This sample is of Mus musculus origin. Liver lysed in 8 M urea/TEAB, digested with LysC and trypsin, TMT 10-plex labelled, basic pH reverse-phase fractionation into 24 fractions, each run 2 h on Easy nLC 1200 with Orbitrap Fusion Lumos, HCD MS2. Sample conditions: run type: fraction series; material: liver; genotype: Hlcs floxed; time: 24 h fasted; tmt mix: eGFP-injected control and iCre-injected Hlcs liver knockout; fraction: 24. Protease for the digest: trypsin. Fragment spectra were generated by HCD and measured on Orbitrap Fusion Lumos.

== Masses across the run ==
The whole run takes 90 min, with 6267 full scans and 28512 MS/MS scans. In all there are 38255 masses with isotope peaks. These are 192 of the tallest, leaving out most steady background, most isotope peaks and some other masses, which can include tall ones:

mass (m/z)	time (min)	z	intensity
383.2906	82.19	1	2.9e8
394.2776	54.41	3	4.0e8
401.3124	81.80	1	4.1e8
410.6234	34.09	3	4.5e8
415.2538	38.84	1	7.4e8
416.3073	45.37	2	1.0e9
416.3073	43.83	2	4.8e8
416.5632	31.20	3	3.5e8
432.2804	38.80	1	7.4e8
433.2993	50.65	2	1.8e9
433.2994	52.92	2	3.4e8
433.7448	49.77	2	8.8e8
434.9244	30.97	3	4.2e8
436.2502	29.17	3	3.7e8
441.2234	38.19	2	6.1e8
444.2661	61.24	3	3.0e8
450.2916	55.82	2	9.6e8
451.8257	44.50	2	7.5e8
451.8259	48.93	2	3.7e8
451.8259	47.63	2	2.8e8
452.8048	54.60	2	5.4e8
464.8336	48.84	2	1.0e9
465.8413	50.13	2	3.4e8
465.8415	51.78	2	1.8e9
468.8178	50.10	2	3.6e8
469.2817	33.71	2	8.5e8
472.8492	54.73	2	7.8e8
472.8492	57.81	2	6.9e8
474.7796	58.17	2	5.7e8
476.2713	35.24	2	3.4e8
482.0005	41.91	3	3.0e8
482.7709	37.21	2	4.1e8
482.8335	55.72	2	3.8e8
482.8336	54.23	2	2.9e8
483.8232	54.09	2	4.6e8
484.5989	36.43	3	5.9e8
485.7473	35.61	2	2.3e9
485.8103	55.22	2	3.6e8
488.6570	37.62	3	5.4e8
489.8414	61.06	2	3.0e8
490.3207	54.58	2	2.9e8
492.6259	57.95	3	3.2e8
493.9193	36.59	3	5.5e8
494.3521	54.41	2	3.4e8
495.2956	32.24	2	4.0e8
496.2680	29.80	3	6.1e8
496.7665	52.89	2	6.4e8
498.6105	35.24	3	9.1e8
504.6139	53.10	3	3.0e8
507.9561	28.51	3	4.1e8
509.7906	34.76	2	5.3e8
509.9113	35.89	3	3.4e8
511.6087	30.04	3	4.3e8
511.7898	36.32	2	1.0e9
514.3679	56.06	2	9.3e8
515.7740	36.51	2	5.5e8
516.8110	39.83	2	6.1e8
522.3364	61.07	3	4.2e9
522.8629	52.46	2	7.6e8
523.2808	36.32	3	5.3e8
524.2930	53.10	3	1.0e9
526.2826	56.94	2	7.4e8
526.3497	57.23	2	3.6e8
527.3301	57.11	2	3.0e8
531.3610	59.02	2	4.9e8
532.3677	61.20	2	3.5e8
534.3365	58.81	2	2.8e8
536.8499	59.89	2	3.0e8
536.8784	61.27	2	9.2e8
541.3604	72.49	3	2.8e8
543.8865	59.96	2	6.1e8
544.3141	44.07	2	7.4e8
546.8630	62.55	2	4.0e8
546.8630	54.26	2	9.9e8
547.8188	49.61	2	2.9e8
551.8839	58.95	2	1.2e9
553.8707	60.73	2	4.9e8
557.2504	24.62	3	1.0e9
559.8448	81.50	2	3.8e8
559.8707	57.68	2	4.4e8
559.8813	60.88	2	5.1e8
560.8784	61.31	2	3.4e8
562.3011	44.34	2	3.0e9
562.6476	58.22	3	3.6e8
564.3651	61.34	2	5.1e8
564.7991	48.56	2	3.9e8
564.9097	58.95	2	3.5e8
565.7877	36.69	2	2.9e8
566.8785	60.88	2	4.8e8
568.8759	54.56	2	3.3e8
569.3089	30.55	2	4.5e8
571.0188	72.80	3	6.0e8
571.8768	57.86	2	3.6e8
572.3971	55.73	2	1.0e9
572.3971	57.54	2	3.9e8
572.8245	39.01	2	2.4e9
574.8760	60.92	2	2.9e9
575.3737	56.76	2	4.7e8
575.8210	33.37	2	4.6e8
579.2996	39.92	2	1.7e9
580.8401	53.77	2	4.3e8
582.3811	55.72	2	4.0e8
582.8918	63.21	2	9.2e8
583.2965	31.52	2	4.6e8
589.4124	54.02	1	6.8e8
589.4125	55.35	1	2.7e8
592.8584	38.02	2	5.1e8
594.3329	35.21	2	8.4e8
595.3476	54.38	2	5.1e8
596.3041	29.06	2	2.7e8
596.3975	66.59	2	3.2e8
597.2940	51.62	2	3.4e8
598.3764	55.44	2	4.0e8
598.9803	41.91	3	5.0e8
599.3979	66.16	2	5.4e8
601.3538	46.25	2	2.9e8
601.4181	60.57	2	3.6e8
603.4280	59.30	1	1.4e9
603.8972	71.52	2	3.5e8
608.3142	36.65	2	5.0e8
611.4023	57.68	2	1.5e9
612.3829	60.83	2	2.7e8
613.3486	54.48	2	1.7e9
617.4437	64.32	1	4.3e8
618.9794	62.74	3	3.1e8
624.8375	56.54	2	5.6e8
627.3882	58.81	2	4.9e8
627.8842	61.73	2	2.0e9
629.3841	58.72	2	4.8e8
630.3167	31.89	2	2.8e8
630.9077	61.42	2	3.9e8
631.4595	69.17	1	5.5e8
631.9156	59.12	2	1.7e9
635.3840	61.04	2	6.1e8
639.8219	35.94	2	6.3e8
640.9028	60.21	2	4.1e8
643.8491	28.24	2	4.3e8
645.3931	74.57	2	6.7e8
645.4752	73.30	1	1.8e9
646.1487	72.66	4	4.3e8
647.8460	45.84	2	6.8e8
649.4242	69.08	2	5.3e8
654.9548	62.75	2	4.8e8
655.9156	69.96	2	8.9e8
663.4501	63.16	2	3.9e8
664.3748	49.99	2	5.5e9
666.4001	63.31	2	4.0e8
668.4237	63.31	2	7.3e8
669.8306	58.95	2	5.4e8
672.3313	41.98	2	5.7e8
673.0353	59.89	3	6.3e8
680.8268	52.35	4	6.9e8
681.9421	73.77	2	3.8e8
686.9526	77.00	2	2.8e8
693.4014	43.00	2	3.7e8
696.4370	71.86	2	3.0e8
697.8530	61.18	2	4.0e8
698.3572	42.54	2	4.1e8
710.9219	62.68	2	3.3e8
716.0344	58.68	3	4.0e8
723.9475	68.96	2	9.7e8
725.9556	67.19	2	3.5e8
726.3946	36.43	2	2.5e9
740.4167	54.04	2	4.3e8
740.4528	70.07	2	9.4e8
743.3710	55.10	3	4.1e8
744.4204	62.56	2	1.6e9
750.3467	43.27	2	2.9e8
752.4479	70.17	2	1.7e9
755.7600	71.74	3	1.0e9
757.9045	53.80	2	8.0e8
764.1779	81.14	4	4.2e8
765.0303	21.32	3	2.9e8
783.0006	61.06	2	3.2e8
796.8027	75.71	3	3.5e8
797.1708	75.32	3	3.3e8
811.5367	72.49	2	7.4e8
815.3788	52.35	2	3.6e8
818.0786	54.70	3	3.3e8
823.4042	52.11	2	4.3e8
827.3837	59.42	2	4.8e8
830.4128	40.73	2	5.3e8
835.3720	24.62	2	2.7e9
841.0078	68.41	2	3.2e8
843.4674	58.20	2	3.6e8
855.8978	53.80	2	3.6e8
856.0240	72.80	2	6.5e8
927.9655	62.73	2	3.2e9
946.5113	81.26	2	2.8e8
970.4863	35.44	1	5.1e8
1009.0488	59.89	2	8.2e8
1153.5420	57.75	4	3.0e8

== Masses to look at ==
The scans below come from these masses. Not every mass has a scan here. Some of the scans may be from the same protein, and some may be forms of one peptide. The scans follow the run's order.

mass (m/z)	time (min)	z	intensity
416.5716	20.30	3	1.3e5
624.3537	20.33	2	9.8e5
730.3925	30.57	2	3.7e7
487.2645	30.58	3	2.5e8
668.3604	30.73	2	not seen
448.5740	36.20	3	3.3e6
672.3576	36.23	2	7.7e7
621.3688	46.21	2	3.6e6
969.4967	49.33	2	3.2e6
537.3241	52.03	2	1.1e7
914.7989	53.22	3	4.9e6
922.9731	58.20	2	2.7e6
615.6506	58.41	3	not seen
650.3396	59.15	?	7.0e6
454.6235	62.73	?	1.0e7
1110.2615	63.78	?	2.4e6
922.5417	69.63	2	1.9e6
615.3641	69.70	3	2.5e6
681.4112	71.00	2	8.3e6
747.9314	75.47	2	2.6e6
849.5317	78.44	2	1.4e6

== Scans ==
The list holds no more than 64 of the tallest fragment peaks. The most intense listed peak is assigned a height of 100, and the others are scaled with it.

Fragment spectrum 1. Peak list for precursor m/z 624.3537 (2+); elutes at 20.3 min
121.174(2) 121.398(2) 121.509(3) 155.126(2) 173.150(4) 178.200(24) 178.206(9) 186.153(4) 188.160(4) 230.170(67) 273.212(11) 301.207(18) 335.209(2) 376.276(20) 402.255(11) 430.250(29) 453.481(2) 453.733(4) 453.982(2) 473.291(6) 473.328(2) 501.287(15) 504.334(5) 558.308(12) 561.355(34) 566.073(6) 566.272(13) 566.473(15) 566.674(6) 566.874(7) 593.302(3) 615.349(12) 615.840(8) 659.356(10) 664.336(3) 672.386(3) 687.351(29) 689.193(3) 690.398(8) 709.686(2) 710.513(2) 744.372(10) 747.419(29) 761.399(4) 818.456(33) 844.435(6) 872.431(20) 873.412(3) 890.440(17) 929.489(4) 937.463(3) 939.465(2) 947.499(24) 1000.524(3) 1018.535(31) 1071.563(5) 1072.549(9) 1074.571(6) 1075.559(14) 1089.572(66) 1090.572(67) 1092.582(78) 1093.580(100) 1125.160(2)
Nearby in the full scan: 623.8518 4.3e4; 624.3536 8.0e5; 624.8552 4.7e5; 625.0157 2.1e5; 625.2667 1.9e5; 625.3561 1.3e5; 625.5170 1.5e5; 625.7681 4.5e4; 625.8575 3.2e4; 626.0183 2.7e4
Fragment matches: 376.276: y1 +K(tmt) | 504.334: y2 +Q | 561.355: y3 +G | 690.398: y4 +E | 747.419: y5 +G | 818.456: y6 +A | 947.499: y7 +E | 301.207: b1 +(tmt)-A | 430.250: b2 +E | 501.287: b3 +A | 558.308: b4 +G | 687.351: b5 +E | 744.372: b6 +G | 872.431: b7 +Q | 672.386: y4-18 | 929.489: y7-18 | 273.212: a1 | 402.255: a2 | 473.291: a3 | 659.356: a5 | 844.435: a7 | 615.349: precursor-18^2 | 615.840: precursor-17^2 | 230.170: tag ion
Peptide: (tmt)-AEAGEGQK(tmt)
Estimated confidence: confident, 99%
Alternatives: none
From: Pyridoxal kinase (Pdxk, Q8K183)

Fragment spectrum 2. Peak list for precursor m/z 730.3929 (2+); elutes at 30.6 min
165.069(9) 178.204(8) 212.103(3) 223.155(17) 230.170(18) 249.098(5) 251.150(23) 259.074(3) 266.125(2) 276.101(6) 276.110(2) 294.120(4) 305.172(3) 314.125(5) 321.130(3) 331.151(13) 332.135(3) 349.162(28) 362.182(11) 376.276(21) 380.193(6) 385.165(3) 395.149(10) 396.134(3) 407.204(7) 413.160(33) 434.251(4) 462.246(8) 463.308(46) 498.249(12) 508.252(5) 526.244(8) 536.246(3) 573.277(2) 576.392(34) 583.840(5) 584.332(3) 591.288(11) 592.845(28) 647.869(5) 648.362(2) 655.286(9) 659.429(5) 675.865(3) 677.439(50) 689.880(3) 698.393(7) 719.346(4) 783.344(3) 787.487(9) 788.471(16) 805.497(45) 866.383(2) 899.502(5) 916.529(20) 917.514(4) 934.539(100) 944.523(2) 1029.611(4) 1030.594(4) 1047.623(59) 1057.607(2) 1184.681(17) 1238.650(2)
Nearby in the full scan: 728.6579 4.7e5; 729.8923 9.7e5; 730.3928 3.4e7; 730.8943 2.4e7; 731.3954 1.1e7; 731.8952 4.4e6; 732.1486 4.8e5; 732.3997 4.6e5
Fragment matches: 376.276: y1 +K(tmt) | 463.308: y2 +S | 576.392: y3 +L | 677.439: y4 +T | 805.497: y5 +Q | 934.539: y6 +E | 1047.623: y7 +L | 1184.681: y8 +H | 592.845: y8^2 | 276.101: b2 +M(ox)Q | 413.160: b3 +H | 526.244: b4 +L | 655.286: b5 +E | 783.344: b6 +Q | 659.429: y4-18 | 787.487: y5-18 | 788.471: y5-17 | 916.529: y6-18 | 917.514: y6-17 | 1029.611: y7-18 | 1030.594: y7-17 | 583.840: y8-18^2 | 584.332: y8-17^2 | 647.869: y9-18^2 | 648.362: y9-17^2 | 212.103: b2-64 | 259.074: b2-17 | 349.162: b3-64 | 395.149: b3-18 | 396.134: b3-17 | 462.246: b4-64 | 591.288: b5-64 | 719.346: b6-64 | 866.383: b7-18 | 385.165: a3 | 498.249: a4 | 698.393: precursor-64^2 | 223.155: HL-28 internal | 251.150: HL internal | 266.125: QH internal | 362.182: HLE-18 internal | 380.193: HLE internal | 508.252: QHLE internal | 230.170: tag ion
Peptide: M(ox)QHLEQTLSK(tmt)
Estimated confidence: confident, 99%
Alternatives: none
From: Alpha-1-antitrypsin 1-1 (Serpina1a, P07758) (or a close relative)

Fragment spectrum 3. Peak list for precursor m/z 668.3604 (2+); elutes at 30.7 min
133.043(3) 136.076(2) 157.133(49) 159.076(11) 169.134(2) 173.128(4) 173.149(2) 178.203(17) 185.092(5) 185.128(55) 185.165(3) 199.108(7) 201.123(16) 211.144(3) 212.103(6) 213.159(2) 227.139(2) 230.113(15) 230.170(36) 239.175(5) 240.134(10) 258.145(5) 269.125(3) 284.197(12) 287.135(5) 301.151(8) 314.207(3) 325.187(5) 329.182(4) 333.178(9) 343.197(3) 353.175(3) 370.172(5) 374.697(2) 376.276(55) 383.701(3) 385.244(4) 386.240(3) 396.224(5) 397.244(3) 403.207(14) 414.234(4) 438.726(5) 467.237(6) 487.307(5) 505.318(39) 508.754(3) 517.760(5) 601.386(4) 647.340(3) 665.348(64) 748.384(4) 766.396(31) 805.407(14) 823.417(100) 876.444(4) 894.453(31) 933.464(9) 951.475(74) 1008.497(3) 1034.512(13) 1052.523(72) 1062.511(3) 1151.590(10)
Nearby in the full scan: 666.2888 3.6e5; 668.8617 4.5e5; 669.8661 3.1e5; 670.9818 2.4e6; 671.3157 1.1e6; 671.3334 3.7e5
Fragment matches: 376.276: y1 +K(tmt) | 505.318: y2 +E | 665.348: y3 +C(cam) | 766.396: y4 +T | 823.417: y5 +G | 894.453: y6 +A | 951.475: y7 +G | 1052.523: y8 +T | 1151.590: y9 +V | 185.128: b2 +AL | 284.197: b3 +V | 385.244: b4 +T | 487.307: y2-18 | 647.340: y3-18 | 748.384: y4-18 | 805.407: y5-18 | 403.207: y5-18^2 | 876.444: y6-18 | 438.726: y6-18^2 | 933.464: y7-18 | 467.237: y7-18^2 | 1034.512: y8-18 | 517.760: y8-18^2 | 157.133: a2 | 159.076: TG internal | 173.128: VT-28 internal | 185.165: LV-28 internal | 201.123: VT internal | 212.103: TGA-18 internal | 213.159: LV internal | 230.113: TGA internal | 240.134: VTG-18 internal | 258.145: VTG internal | 287.135: TGAG internal | 314.207: LVT internal | 329.182: VTGA internal | 133.043: Imm-C(cam) | 230.170: tag ion
Peptide: ALVTGAGTC(cam)EK(tmt)
Estimated confidence: confident, 99%
Alternatives: none
From: Insulin-like growth factor-binding protein 2 (Igfbp2, P47877)

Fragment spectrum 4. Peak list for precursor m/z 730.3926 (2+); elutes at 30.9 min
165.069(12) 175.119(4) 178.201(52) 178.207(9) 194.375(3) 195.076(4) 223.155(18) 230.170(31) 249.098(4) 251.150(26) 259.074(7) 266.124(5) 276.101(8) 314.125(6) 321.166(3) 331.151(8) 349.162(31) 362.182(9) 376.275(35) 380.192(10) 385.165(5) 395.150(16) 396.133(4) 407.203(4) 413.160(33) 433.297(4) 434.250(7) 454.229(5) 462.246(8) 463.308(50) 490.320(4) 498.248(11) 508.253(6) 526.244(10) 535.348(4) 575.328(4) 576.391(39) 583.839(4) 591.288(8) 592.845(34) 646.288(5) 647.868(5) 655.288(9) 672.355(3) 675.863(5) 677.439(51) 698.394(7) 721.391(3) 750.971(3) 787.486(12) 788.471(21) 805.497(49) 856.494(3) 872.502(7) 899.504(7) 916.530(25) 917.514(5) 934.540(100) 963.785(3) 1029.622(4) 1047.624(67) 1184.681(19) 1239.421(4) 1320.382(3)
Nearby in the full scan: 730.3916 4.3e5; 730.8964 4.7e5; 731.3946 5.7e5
Same precursor as scan 2 and at about the same time. Recurring here: scan 2's y2, y3, y4, y5, y6, y7, y8 and y8^2.
Fragment matches: 376.275: y1 +K(tmt) | 463.308: y2 +S | 576.391: y3 +L | 677.439: y4 +T | 805.497: y5 +Q | 934.540: y6 +E | 1047.624: y7 +L | 1184.681: y8 +H | 592.845: y8^2 | 276.101: b2 +M(ox)Q | 413.160: b3 +H | 526.244: b4 +L | 655.288: b5 +E | 787.486: y5-18 | 788.471: y5-17 | 916.530: y6-18 | 917.514: y6-17 | 1029.622: y7-18 | 583.839: y8-18^2 | 647.868: y9-18^2 | 259.074: b2-17 | 349.162: b3-64 | 395.150: b3-18 | 396.133: b3-17 | 462.246: b4-64 | 591.288: b5-64 | 385.165: a3 | 498.248: a4 | 698.394: precursor-64^2 | 721.391: precursor-18^2 | 223.155: HL-28 internal | 251.150: HL internal | 266.124: QH internal | 362.182: HLE-18 internal | 380.192: HLE internal | 508.253: QHLE internal | 230.170: tag ion
Peptide: M(ox)QHLEQTLSK(tmt)
Estimated confidence: confident, 99%
Alternatives: none
From: Alpha-1-antitrypsin 1-1 (Serpina1a, P07758) (or a close relative)

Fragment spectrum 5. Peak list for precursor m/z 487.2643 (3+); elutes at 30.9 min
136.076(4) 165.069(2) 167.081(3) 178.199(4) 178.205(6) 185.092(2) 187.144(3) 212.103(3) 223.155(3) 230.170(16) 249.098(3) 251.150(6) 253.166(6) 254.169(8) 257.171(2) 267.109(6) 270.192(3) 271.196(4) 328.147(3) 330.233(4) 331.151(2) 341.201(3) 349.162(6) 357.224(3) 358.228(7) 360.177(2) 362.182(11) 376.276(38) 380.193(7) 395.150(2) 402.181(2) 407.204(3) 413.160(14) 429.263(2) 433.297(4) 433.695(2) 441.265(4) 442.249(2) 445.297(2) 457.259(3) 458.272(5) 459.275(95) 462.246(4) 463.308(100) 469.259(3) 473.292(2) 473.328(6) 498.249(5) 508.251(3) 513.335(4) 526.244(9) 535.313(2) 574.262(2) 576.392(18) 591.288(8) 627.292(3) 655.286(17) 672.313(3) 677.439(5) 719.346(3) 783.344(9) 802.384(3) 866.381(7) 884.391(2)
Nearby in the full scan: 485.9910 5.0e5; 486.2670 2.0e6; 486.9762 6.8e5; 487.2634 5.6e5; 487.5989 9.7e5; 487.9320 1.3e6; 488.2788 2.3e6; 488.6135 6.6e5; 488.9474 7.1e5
Same neutral mass as scan 2, at another charge and at about the same time. The peaks in common include that scan's b3, b4, b5, b6, y1, y2, y3 and y4.
Fragment matches: 376.276: y1 +K(tmt) | 463.308: y2 +S | 576.392: y3 +L | 677.439: y4 +T | 413.160: b3 +M(ox)QH | 526.244: b4 +L | 655.286: b5 +E | 328.147: b5^2 | 783.344: b6 +Q | 884.391: b7 +T | 445.297: y2-18 | 223.155: y2-18^2 | 212.103: b2-64 | 349.162: b3-64 | 395.150: b3-18 | 462.246: b4-64 | 591.288: b5-64 | 719.346: b6-64 | 866.381: b7-18 | 433.695: b7-18^2 | 498.249: a4 | 627.292: a5 | 251.150: HL internal | 362.182: HLE-18 internal | 380.193: HLE internal | 508.251: QHLE internal | 230.170: tag ion
Peptide: M(ox)QHLEQTLSK(tmt)
Estimated confidence: fairly confident, 95%
Alternatives: none
From: Alpha-1-antitrypsin 1-1 (Serpina1a, P07758) (or a close relative)

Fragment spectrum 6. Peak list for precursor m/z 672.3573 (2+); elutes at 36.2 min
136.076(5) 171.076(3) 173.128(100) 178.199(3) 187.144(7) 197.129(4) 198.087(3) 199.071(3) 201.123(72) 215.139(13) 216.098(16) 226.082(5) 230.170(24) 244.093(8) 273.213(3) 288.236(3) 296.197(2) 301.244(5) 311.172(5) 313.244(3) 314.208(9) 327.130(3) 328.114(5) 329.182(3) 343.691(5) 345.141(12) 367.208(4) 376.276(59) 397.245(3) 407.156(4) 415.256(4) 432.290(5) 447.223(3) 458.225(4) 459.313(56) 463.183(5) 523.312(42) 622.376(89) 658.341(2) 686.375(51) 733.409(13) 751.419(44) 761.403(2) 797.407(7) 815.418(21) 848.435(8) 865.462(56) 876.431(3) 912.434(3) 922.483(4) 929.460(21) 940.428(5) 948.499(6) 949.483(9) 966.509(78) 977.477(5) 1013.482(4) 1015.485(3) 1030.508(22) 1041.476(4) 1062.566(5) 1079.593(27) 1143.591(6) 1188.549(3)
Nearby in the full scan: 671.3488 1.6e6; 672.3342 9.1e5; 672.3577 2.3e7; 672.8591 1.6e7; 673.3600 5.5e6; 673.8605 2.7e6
Fragment matches: 376.276: y1 +K(tmt) | 523.312: y2 +M(ox) | 686.375: y3 +Y | 815.418: y4 +E | 929.460: y5 +N | 1030.508: y6 +T | 1143.591: y7 +I | 201.123: b2 +TV | 314.208: b3 +I | 415.256: b4 +T | 658.341: b6 +NE | 459.313: y2-64 | 622.376: y3-64 | 751.419: y4-64 | 797.407: y4-18 | 865.462: y5-64 | 912.434: y5-17 | 966.509: y6-64 | 1013.482: y6-17 | 1079.593: y7-64 | 296.197: b3-18 | 397.245: b4-18 | 173.128: a2 | 187.144: IT-28 internal | 197.129: IT-18 internal | 198.087: TN-18 internal | 215.139: IT internal | 216.098: TN internal | 226.082: NE-18 internal | 244.093: NE internal | 311.172: ITN-18 internal | 327.130: TNE-18 internal | 329.182: ITN internal | 345.141: TNE internal | 407.156: NEY internal | 458.225: ITNE internal | 136.076: Imm-Y | 230.170: tag ion
Peptide: TVITNEYM(ox)K(tmt)
Estimated confidence: confident, 99%
Alternatives: none
From: Phosphatidylinositol transfer protein alpha isoform (Pitpna, P53810)

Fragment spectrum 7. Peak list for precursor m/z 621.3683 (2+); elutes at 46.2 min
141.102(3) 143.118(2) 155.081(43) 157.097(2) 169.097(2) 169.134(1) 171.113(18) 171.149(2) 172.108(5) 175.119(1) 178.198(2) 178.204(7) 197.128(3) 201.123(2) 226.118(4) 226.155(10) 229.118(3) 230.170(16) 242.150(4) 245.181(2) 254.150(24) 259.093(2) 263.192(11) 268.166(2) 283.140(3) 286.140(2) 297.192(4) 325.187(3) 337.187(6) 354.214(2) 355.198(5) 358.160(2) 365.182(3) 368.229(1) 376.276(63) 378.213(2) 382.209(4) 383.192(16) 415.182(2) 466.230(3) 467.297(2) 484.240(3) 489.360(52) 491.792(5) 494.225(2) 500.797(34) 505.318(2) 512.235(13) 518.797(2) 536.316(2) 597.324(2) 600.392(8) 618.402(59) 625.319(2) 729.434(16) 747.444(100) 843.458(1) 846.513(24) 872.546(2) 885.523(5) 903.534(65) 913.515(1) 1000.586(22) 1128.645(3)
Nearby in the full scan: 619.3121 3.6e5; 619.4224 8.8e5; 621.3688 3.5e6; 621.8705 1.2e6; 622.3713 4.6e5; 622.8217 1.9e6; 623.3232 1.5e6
Fragment matches: 376.276: y1 +K(tmt) | 489.360: y2 +I | 618.402: y3 +E | 747.444: y4 +E | 846.513: y5 +V | 903.534: y6 +G | 1000.586: y7 +P | 500.797: y7^2 | 536.316: y8^2 +A | 1128.645: y9 +G | 171.113: b2 +IG | 242.150: b3 +A | 600.392: y3-18 | 729.434: y4-18 | 885.523: y6-18 | 491.792: y7-18^2 | 378.213: b5-18 | 143.118: a2 | 141.102: AP-28 internal | 155.081: PG internal | 157.097: GV internal | 169.097: AP internal | 201.123: VE-28 internal | 226.118: GAP internal | 229.118: VE internal | 254.150: PGV internal | 259.093: EE internal | 283.140: GAPG internal | 286.140: GVE internal | 325.187: APGV internal | 358.160: VEE internal | 383.192: PGVE internal | 415.182: GVEE internal | 512.235: PGVEE internal | 625.319: PGVEEI internal | 230.170: tag ion
Peptide: IGAPGVEEIK(tmt)
Estimated confidence: confident, 99%
Alternatives: none
From: Serine/threonine-protein kinase 38 (Stk38, Q91VJ4)

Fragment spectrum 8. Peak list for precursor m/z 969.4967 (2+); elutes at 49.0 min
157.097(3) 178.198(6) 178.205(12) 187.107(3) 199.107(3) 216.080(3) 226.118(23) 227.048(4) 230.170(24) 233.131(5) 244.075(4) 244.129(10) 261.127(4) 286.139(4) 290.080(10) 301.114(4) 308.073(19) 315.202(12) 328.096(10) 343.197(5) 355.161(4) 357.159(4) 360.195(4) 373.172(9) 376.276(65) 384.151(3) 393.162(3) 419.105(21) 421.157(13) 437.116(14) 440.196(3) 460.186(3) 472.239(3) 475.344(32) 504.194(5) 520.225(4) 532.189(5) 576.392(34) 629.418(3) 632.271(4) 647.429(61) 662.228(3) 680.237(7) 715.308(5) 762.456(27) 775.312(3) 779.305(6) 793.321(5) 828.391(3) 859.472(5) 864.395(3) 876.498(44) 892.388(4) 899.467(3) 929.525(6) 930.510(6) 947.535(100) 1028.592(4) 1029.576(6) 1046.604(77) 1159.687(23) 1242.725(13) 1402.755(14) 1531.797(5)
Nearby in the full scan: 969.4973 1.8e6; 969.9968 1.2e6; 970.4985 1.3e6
Fragment matches: 376.276: y1 +K(tmt) | 475.344: y2 +V | 576.392: y3 +T | 647.429: y4 +A | 762.456: y5 +D | 876.498: y6 +N | 947.535: y7 +A | 1046.604: y8 +V | 1159.687: y9 +I | 187.107: b2 +VS | 244.129: b3 +G | 343.197: b4 +V | 472.239: b5 +E | 632.271: b6 +C(cam) | 779.305: b7 +M(ox) | 892.388: b8 +I | 629.418: y4-18 | 859.472: y6-17 | 929.525: y7-18 | 930.510: y7-17 | 1028.592: y8-18 | 1029.576: y8-17 | 1242.725: y10-64 | 1402.755: y11-64 | 1531.797: y12-64 | 226.118: b3-18 | 715.308: b7-64 | 828.391: b8-64 | 315.202: a4 | 864.395: a8 | 157.097: GV internal | 233.131: M(ox)I-28 internal | 261.127: M(ox)I internal | 286.139: GVE internal | 290.080: EC(cam) internal | 301.114: AND internal | 308.073: C(cam)M(ox) internal | 360.195: M(ox)IV internal | 373.172: SGVE internal | 419.105: EC(cam)M(ox)-18 internal | 421.157: C(cam)M(ox)I internal | 437.116: EC(cam)M(ox) internal | 520.225: C(cam)M(ox)IV internal | 230.170: tag ion
Peptide: VSGVEC(cam)M(ox)IVANDATVK(tmt)
Estimated confidence: confident, 99%
Alternatives: none
From: Methylcrotonoyl-CoA carboxylase beta chain, mitochondrial (Mccc2, Q3ULD5)

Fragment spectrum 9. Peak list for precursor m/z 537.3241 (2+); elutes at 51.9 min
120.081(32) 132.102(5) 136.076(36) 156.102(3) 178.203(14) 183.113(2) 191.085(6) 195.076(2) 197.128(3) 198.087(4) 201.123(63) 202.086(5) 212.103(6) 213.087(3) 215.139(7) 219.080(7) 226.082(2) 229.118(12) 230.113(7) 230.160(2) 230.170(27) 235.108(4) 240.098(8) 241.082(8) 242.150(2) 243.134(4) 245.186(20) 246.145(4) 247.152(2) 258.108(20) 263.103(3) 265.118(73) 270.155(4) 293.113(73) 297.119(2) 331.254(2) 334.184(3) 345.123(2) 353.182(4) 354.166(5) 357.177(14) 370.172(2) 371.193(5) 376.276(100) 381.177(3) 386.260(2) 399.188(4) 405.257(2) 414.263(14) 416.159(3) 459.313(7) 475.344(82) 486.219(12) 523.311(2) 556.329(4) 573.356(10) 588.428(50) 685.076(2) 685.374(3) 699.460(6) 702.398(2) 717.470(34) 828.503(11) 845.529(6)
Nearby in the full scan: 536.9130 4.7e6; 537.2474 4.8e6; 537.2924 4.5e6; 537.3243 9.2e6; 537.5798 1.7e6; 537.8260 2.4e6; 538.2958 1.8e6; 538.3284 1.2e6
Fragment matches: 376.276: y1 +K(tmt) | 475.344: y2 +V | 588.428: y3 +L | 717.470: y4 +E | 845.529: y5 +Q | 229.118: b2 +DI | 357.177: b3 +Q | 486.219: b4 +E | 699.460: y4-18 | 828.503: y5-17 | 414.263: y5-18^2 | 201.123: a2 | 215.139: EL-28 internal | 230.113: QE-28 internal | 240.098: QE-18 internal | 242.150: IQ internal | 243.134: EL internal | 258.108: QE internal | 353.182: IQE-18 internal | 371.193: IQE internal | 230.170: tag ion
Peptide: DIQELVK(tmt)
Estimated confidence: confident, 98%
Alternatives: none
From: Antigen-presenting glycoprotein CD1d1 (Cd1d1, P11609) (or a close relative)

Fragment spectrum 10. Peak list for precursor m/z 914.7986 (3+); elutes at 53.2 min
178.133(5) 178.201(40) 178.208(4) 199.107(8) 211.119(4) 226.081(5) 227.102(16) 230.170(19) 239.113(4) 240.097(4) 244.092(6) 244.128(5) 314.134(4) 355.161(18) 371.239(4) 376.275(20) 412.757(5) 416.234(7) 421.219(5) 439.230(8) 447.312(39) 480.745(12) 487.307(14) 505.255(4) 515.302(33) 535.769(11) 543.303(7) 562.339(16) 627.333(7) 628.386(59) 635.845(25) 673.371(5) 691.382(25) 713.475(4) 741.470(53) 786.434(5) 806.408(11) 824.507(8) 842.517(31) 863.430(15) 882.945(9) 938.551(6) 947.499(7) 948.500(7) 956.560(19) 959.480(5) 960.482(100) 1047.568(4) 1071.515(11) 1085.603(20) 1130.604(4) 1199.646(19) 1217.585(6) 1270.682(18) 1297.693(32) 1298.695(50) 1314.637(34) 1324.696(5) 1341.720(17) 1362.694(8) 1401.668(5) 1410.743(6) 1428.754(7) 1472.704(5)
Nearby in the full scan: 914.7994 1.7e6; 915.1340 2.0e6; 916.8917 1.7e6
Fragment matches: 376.275: y1 +K(tmt) | 447.312: y2 +A | 562.339: y3 +D | 691.382: y4 +E | 806.408: y5 +D | 863.430: y6 +G | 960.482: y7 +P | 480.745: y7^2 | 1217.585: y9 +EQ | 1314.637: y10 +P | 1401.668: y11 +S | 1472.704: y12 +A | 416.234: b2 +(tmt)-EG | 515.302: b3 +V | 628.386: b4 +I | 741.470: b5 +L | 842.517: b6 +T | 956.560: b7 +N | 1085.603: b8 +E | 1199.646: b9 +N | 1270.682: b10 +A | 1341.720: b11 +A | 1428.754: b12 +S | 673.371: y4-18 | 1071.515: y8-17 | 535.769: y8-18^2 | 824.507: b6-18 | 938.551: b7-18 | 1324.696: b11-17 | 1410.743: b12-18 | 487.307: a3 | 713.475: a5 | 199.107: PE-28 internal | 226.081: NE-18 internal | 227.102: PE internal | 244.092: NE internal | 314.134: SPE internal | 355.161: PEQ internal | 230.170: tag ion
Peptide: (tmt)-EGVILTNENAASPEQPGDEDAK(tmt)
Estimated confidence: confident, 99%
Alternatives: none
From: RNA cytosine C(5)-methyltransferase NSUN2 (Nsun2, Q1HFZ0)

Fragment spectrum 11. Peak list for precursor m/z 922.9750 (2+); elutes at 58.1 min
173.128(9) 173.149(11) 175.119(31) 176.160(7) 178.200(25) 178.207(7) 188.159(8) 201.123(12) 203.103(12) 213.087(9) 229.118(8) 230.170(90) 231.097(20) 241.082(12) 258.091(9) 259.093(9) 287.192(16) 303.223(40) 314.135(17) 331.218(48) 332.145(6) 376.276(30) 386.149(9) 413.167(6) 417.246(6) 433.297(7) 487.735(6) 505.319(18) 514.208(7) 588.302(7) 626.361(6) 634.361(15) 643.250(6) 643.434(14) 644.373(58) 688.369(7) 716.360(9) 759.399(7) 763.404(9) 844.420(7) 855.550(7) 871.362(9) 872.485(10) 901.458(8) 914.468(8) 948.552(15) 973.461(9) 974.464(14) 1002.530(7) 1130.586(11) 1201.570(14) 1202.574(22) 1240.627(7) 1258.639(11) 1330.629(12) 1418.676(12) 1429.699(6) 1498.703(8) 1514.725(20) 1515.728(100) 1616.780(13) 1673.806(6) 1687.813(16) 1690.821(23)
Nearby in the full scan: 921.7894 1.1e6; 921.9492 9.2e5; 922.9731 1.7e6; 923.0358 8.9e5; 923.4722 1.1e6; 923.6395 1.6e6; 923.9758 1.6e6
Fragment matches: 175.119: y1 +R | 417.246: y3 +LE | 644.373: y5 +QV | 759.399: y6 +D | 872.485: y7 +L | 1514.725: y12 | 331.218: b1 +(tmt)-T | 588.302: b3 +PC(cam) | 716.360: b4 +Q | 844.420: b5 +Q | 973.461: b6 +E | 1201.570: b8 +LD | 626.361: y5-18 | 1240.627: y10-17 | 303.223: a1 | 688.369: a4 | 386.149: PC(cam)Q internal | 514.208: PC(cam)QQ internal | 643.250: PC(cam)QQE internal | 230.170: tag ion
Peptide: (tmt)-TPC(cam)QQELDQVLER
Estimated confidence: confident, 99%
Alternatives: none
From: Insulin-like growth factor-binding protein 2 (Igfbp2, P47877)

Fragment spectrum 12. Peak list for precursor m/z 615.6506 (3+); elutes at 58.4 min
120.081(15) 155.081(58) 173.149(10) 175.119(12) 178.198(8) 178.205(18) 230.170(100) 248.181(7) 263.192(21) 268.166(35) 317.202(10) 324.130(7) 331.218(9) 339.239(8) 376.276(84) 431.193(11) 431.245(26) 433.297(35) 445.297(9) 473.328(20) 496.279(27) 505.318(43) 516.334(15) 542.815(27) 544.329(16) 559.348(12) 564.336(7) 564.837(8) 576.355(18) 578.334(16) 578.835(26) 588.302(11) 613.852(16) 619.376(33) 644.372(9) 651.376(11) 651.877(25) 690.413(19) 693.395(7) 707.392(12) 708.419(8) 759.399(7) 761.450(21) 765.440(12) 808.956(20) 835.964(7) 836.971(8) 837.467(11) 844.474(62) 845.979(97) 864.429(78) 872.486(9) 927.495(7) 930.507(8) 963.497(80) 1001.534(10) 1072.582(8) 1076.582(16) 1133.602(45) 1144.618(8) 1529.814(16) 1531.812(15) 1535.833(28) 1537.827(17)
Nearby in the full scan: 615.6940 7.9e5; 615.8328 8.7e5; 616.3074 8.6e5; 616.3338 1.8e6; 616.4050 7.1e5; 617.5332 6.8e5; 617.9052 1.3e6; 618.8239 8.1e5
The same neutral mass as scan 11, in a different charge state and at about the same time. Shared peaks include scan 11's b1, b3, y1, y5, y6 and y7.
Fragment matches: 175.119: y1 +R | 644.372: y5 | 759.399: y6 +D | 872.486: y7 +L | 1001.534: y8 +E | 331.218: b1 +(tmt)-T | 588.302: b3 +PC(cam) | 230.170: tag ion
Peptide: (tmt)-TPC(cam)QQELDQVLER
Estimated confidence: fairly confident, 90%
Alternatives: none
From: Insulin-like growth factor-binding protein 2 (Igfbp2, P47877)

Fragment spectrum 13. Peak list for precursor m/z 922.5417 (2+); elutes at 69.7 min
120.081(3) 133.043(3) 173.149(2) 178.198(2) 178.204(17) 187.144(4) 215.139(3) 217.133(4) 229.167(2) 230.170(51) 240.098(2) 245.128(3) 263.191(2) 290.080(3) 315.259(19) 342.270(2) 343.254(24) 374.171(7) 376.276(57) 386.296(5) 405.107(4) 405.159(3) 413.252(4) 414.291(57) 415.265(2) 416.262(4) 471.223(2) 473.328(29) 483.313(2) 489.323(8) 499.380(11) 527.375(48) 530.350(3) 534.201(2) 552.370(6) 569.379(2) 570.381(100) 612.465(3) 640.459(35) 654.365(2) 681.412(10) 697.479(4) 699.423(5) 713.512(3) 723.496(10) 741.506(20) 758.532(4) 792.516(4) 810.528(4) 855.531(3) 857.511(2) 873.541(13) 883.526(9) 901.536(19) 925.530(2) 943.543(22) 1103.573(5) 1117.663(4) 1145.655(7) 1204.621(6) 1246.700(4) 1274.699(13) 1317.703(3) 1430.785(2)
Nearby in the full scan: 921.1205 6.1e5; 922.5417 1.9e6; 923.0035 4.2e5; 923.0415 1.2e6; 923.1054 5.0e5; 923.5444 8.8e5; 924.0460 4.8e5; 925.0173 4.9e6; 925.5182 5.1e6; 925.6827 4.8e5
Fragment matches: 376.276: y1 +K(tmt) | 473.328: y2 +P | 570.381: y3 +P | 699.423: y4 +E | 943.543: y6 +PF | 1103.573: y7 +C(cam) | 1204.621: y8 +T | 1317.703: y9 +L | 1430.785: y10 +I | 343.254: b1 +(tmt)-I | 414.291: b2 +A | 527.375: b3 +I | 640.459: b4 +L | 741.506: b5 +T | 901.536: b6 +C(cam) | 1145.655: b8 +PF | 1274.699: b9 +E | 552.370: y3-18 | 681.412: y4-18 | 925.530: y6-18 | 723.496: b5-18 | 883.526: b6-18 | 315.259: a1 | 386.296: a2 | 499.380: a3 | 612.465: a4 | 713.512: a5 | 873.541: a6 | 1117.663: a8 | 1246.700: a9 | 187.144: LT-28 internal | 215.139: LT internal | 217.133: PF-28 internal | 245.128: PF internal | 374.171: PFE internal | 405.159: C(cam)PF internal | 471.223: PFEP internal | 534.201: C(cam)PFE internal | 120.081: Imm-F | 133.043: Imm-C(cam) | 230.170: tag ion
Peptide: (tmt)-IAILTC(cam)PFEPPK(tmt)
Estimated confidence: confident, 99%
Alternatives: none
From: T-complex protein 1 subunit epsilon (Cct5, P80316)

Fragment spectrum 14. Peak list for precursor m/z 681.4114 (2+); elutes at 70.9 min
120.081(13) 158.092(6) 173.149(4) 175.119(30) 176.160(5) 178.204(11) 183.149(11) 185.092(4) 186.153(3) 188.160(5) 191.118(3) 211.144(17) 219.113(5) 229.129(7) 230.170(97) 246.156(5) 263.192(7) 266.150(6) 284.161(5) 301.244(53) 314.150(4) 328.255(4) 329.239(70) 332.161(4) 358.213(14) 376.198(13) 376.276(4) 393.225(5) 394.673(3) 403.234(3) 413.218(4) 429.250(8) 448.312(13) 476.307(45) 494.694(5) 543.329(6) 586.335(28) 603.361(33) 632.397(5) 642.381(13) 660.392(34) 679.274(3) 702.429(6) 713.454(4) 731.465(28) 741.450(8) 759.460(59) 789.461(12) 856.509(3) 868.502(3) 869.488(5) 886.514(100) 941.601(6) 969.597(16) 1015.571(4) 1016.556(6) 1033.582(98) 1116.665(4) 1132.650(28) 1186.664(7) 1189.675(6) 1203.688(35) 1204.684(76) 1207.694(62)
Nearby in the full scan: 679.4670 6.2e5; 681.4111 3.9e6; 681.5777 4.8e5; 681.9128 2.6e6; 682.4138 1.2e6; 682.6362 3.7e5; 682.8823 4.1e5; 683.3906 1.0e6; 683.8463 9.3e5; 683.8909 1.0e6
Fragment matches: 175.119: y1 +R | 246.156: y2 +A | 393.225: y3 +F | 603.361: y5 +PL | 702.429: y6 +V | 789.461: y7 +S | 886.514: y8 +P | 1033.582: y9 +F | 329.239: b1 +(tmt)-V | 476.307: b2 +F | 660.392: b4 +PS | 759.460: b5 +V | 856.509: b6 +P | 969.597: b7 +L | 1116.665: b8 +F | 158.092: y1-17 | 229.129: y2-17 | 376.198: y3-17 | 586.335: y5-17 | 868.502: y8-18 | 869.488: y8-17 | 1015.571: y9-18 | 1016.556: y9-17 | 642.381: b4-18 | 741.450: b5-18 | 301.244: a1 | 448.312: a2 | 632.397: a4 | 731.465: a5 | 941.601: a7 | 183.149: PL-28 internal | 185.092: PS internal | 191.118: FA-28 internal | 211.144: PL internal | 219.113: FA internal | 266.150: PSV-18 internal | 284.161: PSV internal | 314.150: FPS-18 internal | 332.161: FPS internal | 358.213: PLF internal | 429.250: PLFA internal | 120.081: Imm-F | 230.170: tag ion
Peptide: (tmt)-VFPSVPLFAR
Estimated confidence: confident, 99%
Alternatives: none
From: Cytochrome P450 4V2 (Cyp4v2, Q9DBW0)

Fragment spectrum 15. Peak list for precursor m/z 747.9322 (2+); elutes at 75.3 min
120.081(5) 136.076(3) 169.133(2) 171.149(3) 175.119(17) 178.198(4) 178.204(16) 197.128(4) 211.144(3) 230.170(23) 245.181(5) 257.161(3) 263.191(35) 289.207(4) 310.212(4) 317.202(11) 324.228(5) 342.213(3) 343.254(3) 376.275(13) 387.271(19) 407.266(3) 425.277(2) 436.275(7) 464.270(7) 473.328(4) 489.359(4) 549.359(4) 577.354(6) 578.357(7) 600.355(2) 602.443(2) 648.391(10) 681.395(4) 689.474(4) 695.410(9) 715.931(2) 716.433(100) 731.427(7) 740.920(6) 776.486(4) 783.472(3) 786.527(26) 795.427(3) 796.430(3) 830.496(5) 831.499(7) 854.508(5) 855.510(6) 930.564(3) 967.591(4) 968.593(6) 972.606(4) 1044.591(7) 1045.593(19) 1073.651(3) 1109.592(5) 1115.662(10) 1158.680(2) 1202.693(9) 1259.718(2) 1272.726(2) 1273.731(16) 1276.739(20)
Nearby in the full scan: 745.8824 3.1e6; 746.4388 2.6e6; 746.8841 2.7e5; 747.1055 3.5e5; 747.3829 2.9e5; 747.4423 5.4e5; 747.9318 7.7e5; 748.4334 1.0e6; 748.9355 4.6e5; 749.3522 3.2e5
Fragment matches: 175.119: y1 +R | 387.271: y3 +IV | 317.202: b1 +(tmt)-S | 464.270: b2 +F | 577.354: b3 +L | 648.391: b4 +A | 795.427: b5 +M(ox) | 257.161: y2-17 | 783.472: y7-64 | 854.508: y8-64 | 967.591: y9-64 | 731.427: b5-64 | 830.496: b6-64 | 1044.591: b8-64 | 289.207: a1 | 436.275: a2 | 549.359: a3 | 715.931: precursor-64^2 | 120.081: Imm-F | 230.170: tag ion
Peptide: (tmt)-SFLAM(ox)VVDIVR
Estimated confidence: confident, 99%
Alternatives: none
From: Pyridoxal kinase (Pdxk, Q8K183)

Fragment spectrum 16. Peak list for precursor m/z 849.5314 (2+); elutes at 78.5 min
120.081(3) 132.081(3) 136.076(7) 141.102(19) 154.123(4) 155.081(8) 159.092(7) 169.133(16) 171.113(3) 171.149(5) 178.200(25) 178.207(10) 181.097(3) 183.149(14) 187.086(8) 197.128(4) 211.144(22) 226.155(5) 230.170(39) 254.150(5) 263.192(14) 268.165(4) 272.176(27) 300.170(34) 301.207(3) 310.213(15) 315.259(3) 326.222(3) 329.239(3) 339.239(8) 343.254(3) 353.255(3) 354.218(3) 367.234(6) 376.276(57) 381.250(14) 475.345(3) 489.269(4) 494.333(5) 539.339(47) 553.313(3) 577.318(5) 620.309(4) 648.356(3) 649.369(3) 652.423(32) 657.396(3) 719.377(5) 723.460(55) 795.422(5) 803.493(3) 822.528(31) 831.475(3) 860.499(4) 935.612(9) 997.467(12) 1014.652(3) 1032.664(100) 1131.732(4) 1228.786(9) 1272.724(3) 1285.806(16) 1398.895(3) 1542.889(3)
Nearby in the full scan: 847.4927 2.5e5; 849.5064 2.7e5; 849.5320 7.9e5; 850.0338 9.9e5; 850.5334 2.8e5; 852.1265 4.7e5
Fragment matches: 376.276: y1 +K(tmt) | 539.339: y2 +Y | 652.423: y3 +L | 723.460: y4 +A | 822.528: y5 +V | 935.612: y6 +L | 1032.664: y7 +P | 1131.732: y8 +V | 1228.786: y9 +P | 1285.806: y10 +G | 1398.895: y11 +I | 300.170: b2 +LW | 272.176: a2 | 155.081: GP internal | 169.133: PV-28 internal | 171.113: IG internal | 183.149: PL-28 internal | 197.128: PV internal | 211.144: PL internal | 254.150: GPV internal | 268.165: IGP internal | 310.213: VPL internal | 367.234: IGPV internal | 381.250: PLVA internal | 494.333: PLVAL internal | 657.396: PLVALY internal | 136.076: Imm-Y | 159.092: Imm-W | 230.170: tag ion
Peptide: LWIGPVPLVALYK(tmt)
Estimated confidence: confident, 99%
Alternatives: none
From: Cytochrome P450 4V2 (Cyp4v2, Q9DBW0)

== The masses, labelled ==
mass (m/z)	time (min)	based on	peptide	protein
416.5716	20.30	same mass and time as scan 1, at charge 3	(tmt)-AEAGEGQK(tmt)	Pdxk
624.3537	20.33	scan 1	(tmt)-AEAGEGQK(tmt)	Pdxk
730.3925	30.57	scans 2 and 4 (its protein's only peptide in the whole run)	M(ox)QHLEQTLSK(tmt)	Serpina1a (or a close relative) (rests on one peptide)
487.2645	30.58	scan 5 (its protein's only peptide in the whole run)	M(ox)QHLEQTLSK(tmt)	Serpina1a (or a close relative) (rests on one peptide)
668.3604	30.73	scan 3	ALVTGAGTC(cam)EK(tmt)	Igfbp2
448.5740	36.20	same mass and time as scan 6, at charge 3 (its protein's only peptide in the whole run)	TVITNEYM(ox)K(tmt)	Pitpna (rests on one peptide)
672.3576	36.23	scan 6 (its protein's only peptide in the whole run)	TVITNEYM(ox)K(tmt)	Pitpna (rests on one peptide)
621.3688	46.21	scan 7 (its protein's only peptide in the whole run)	IGAPGVEEIK(tmt)	Stk38 (rests on one peptide)
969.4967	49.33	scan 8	VSGVEC(cam)M(ox)IVANDATVK(tmt)	Mccc2
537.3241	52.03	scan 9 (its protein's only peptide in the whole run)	DIQELVK(tmt)	Cd1d1 (or a close relative) (rests on one peptide)
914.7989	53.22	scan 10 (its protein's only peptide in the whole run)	(tmt)-EGVILTNENAASPEQPGDEDAK(tmt)	Nsun2 (rests on one peptide)
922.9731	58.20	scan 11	(tmt)-TPC(cam)QQELDQVLER	Igfbp2
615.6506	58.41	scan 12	(tmt)-TPC(cam)QQELDQVLER	Igfbp2
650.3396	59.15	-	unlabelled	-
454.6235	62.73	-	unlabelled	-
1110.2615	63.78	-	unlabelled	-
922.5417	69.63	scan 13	(tmt)-IAILTC(cam)PFEPPK(tmt)	Cct5
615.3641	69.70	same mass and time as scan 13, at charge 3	(tmt)-IAILTC(cam)PFEPPK(tmt)	Cct5
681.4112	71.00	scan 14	(tmt)-VFPSVPLFAR	Cyp4v2
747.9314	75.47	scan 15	(tmt)-SFLAM(ox)VVDIVR	Pdxk
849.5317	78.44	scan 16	LWIGPVPLVALYK(tmt)	Cyp4v2

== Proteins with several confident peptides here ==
- Scans 1 and 15: 2 peptides of Pyridoxal kinase (Pdxk, Q8K183). These scans cover residues 89-99 and 276-283 of its 312 residues.
- Scans 3, 11 and 12: 2 peptides of Insulin-like growth factor-binding protein 2 (Igfbp2, P47877). These scans cover residues 107-117 and 205-217 of its 305 residues.
- Scans 14 and 16: 2 peptides of Cytochrome P450 4V2 (Cyp4v2, Q9DBW0). These scans cover residues 92-104 and 391-400 of its 525 residues.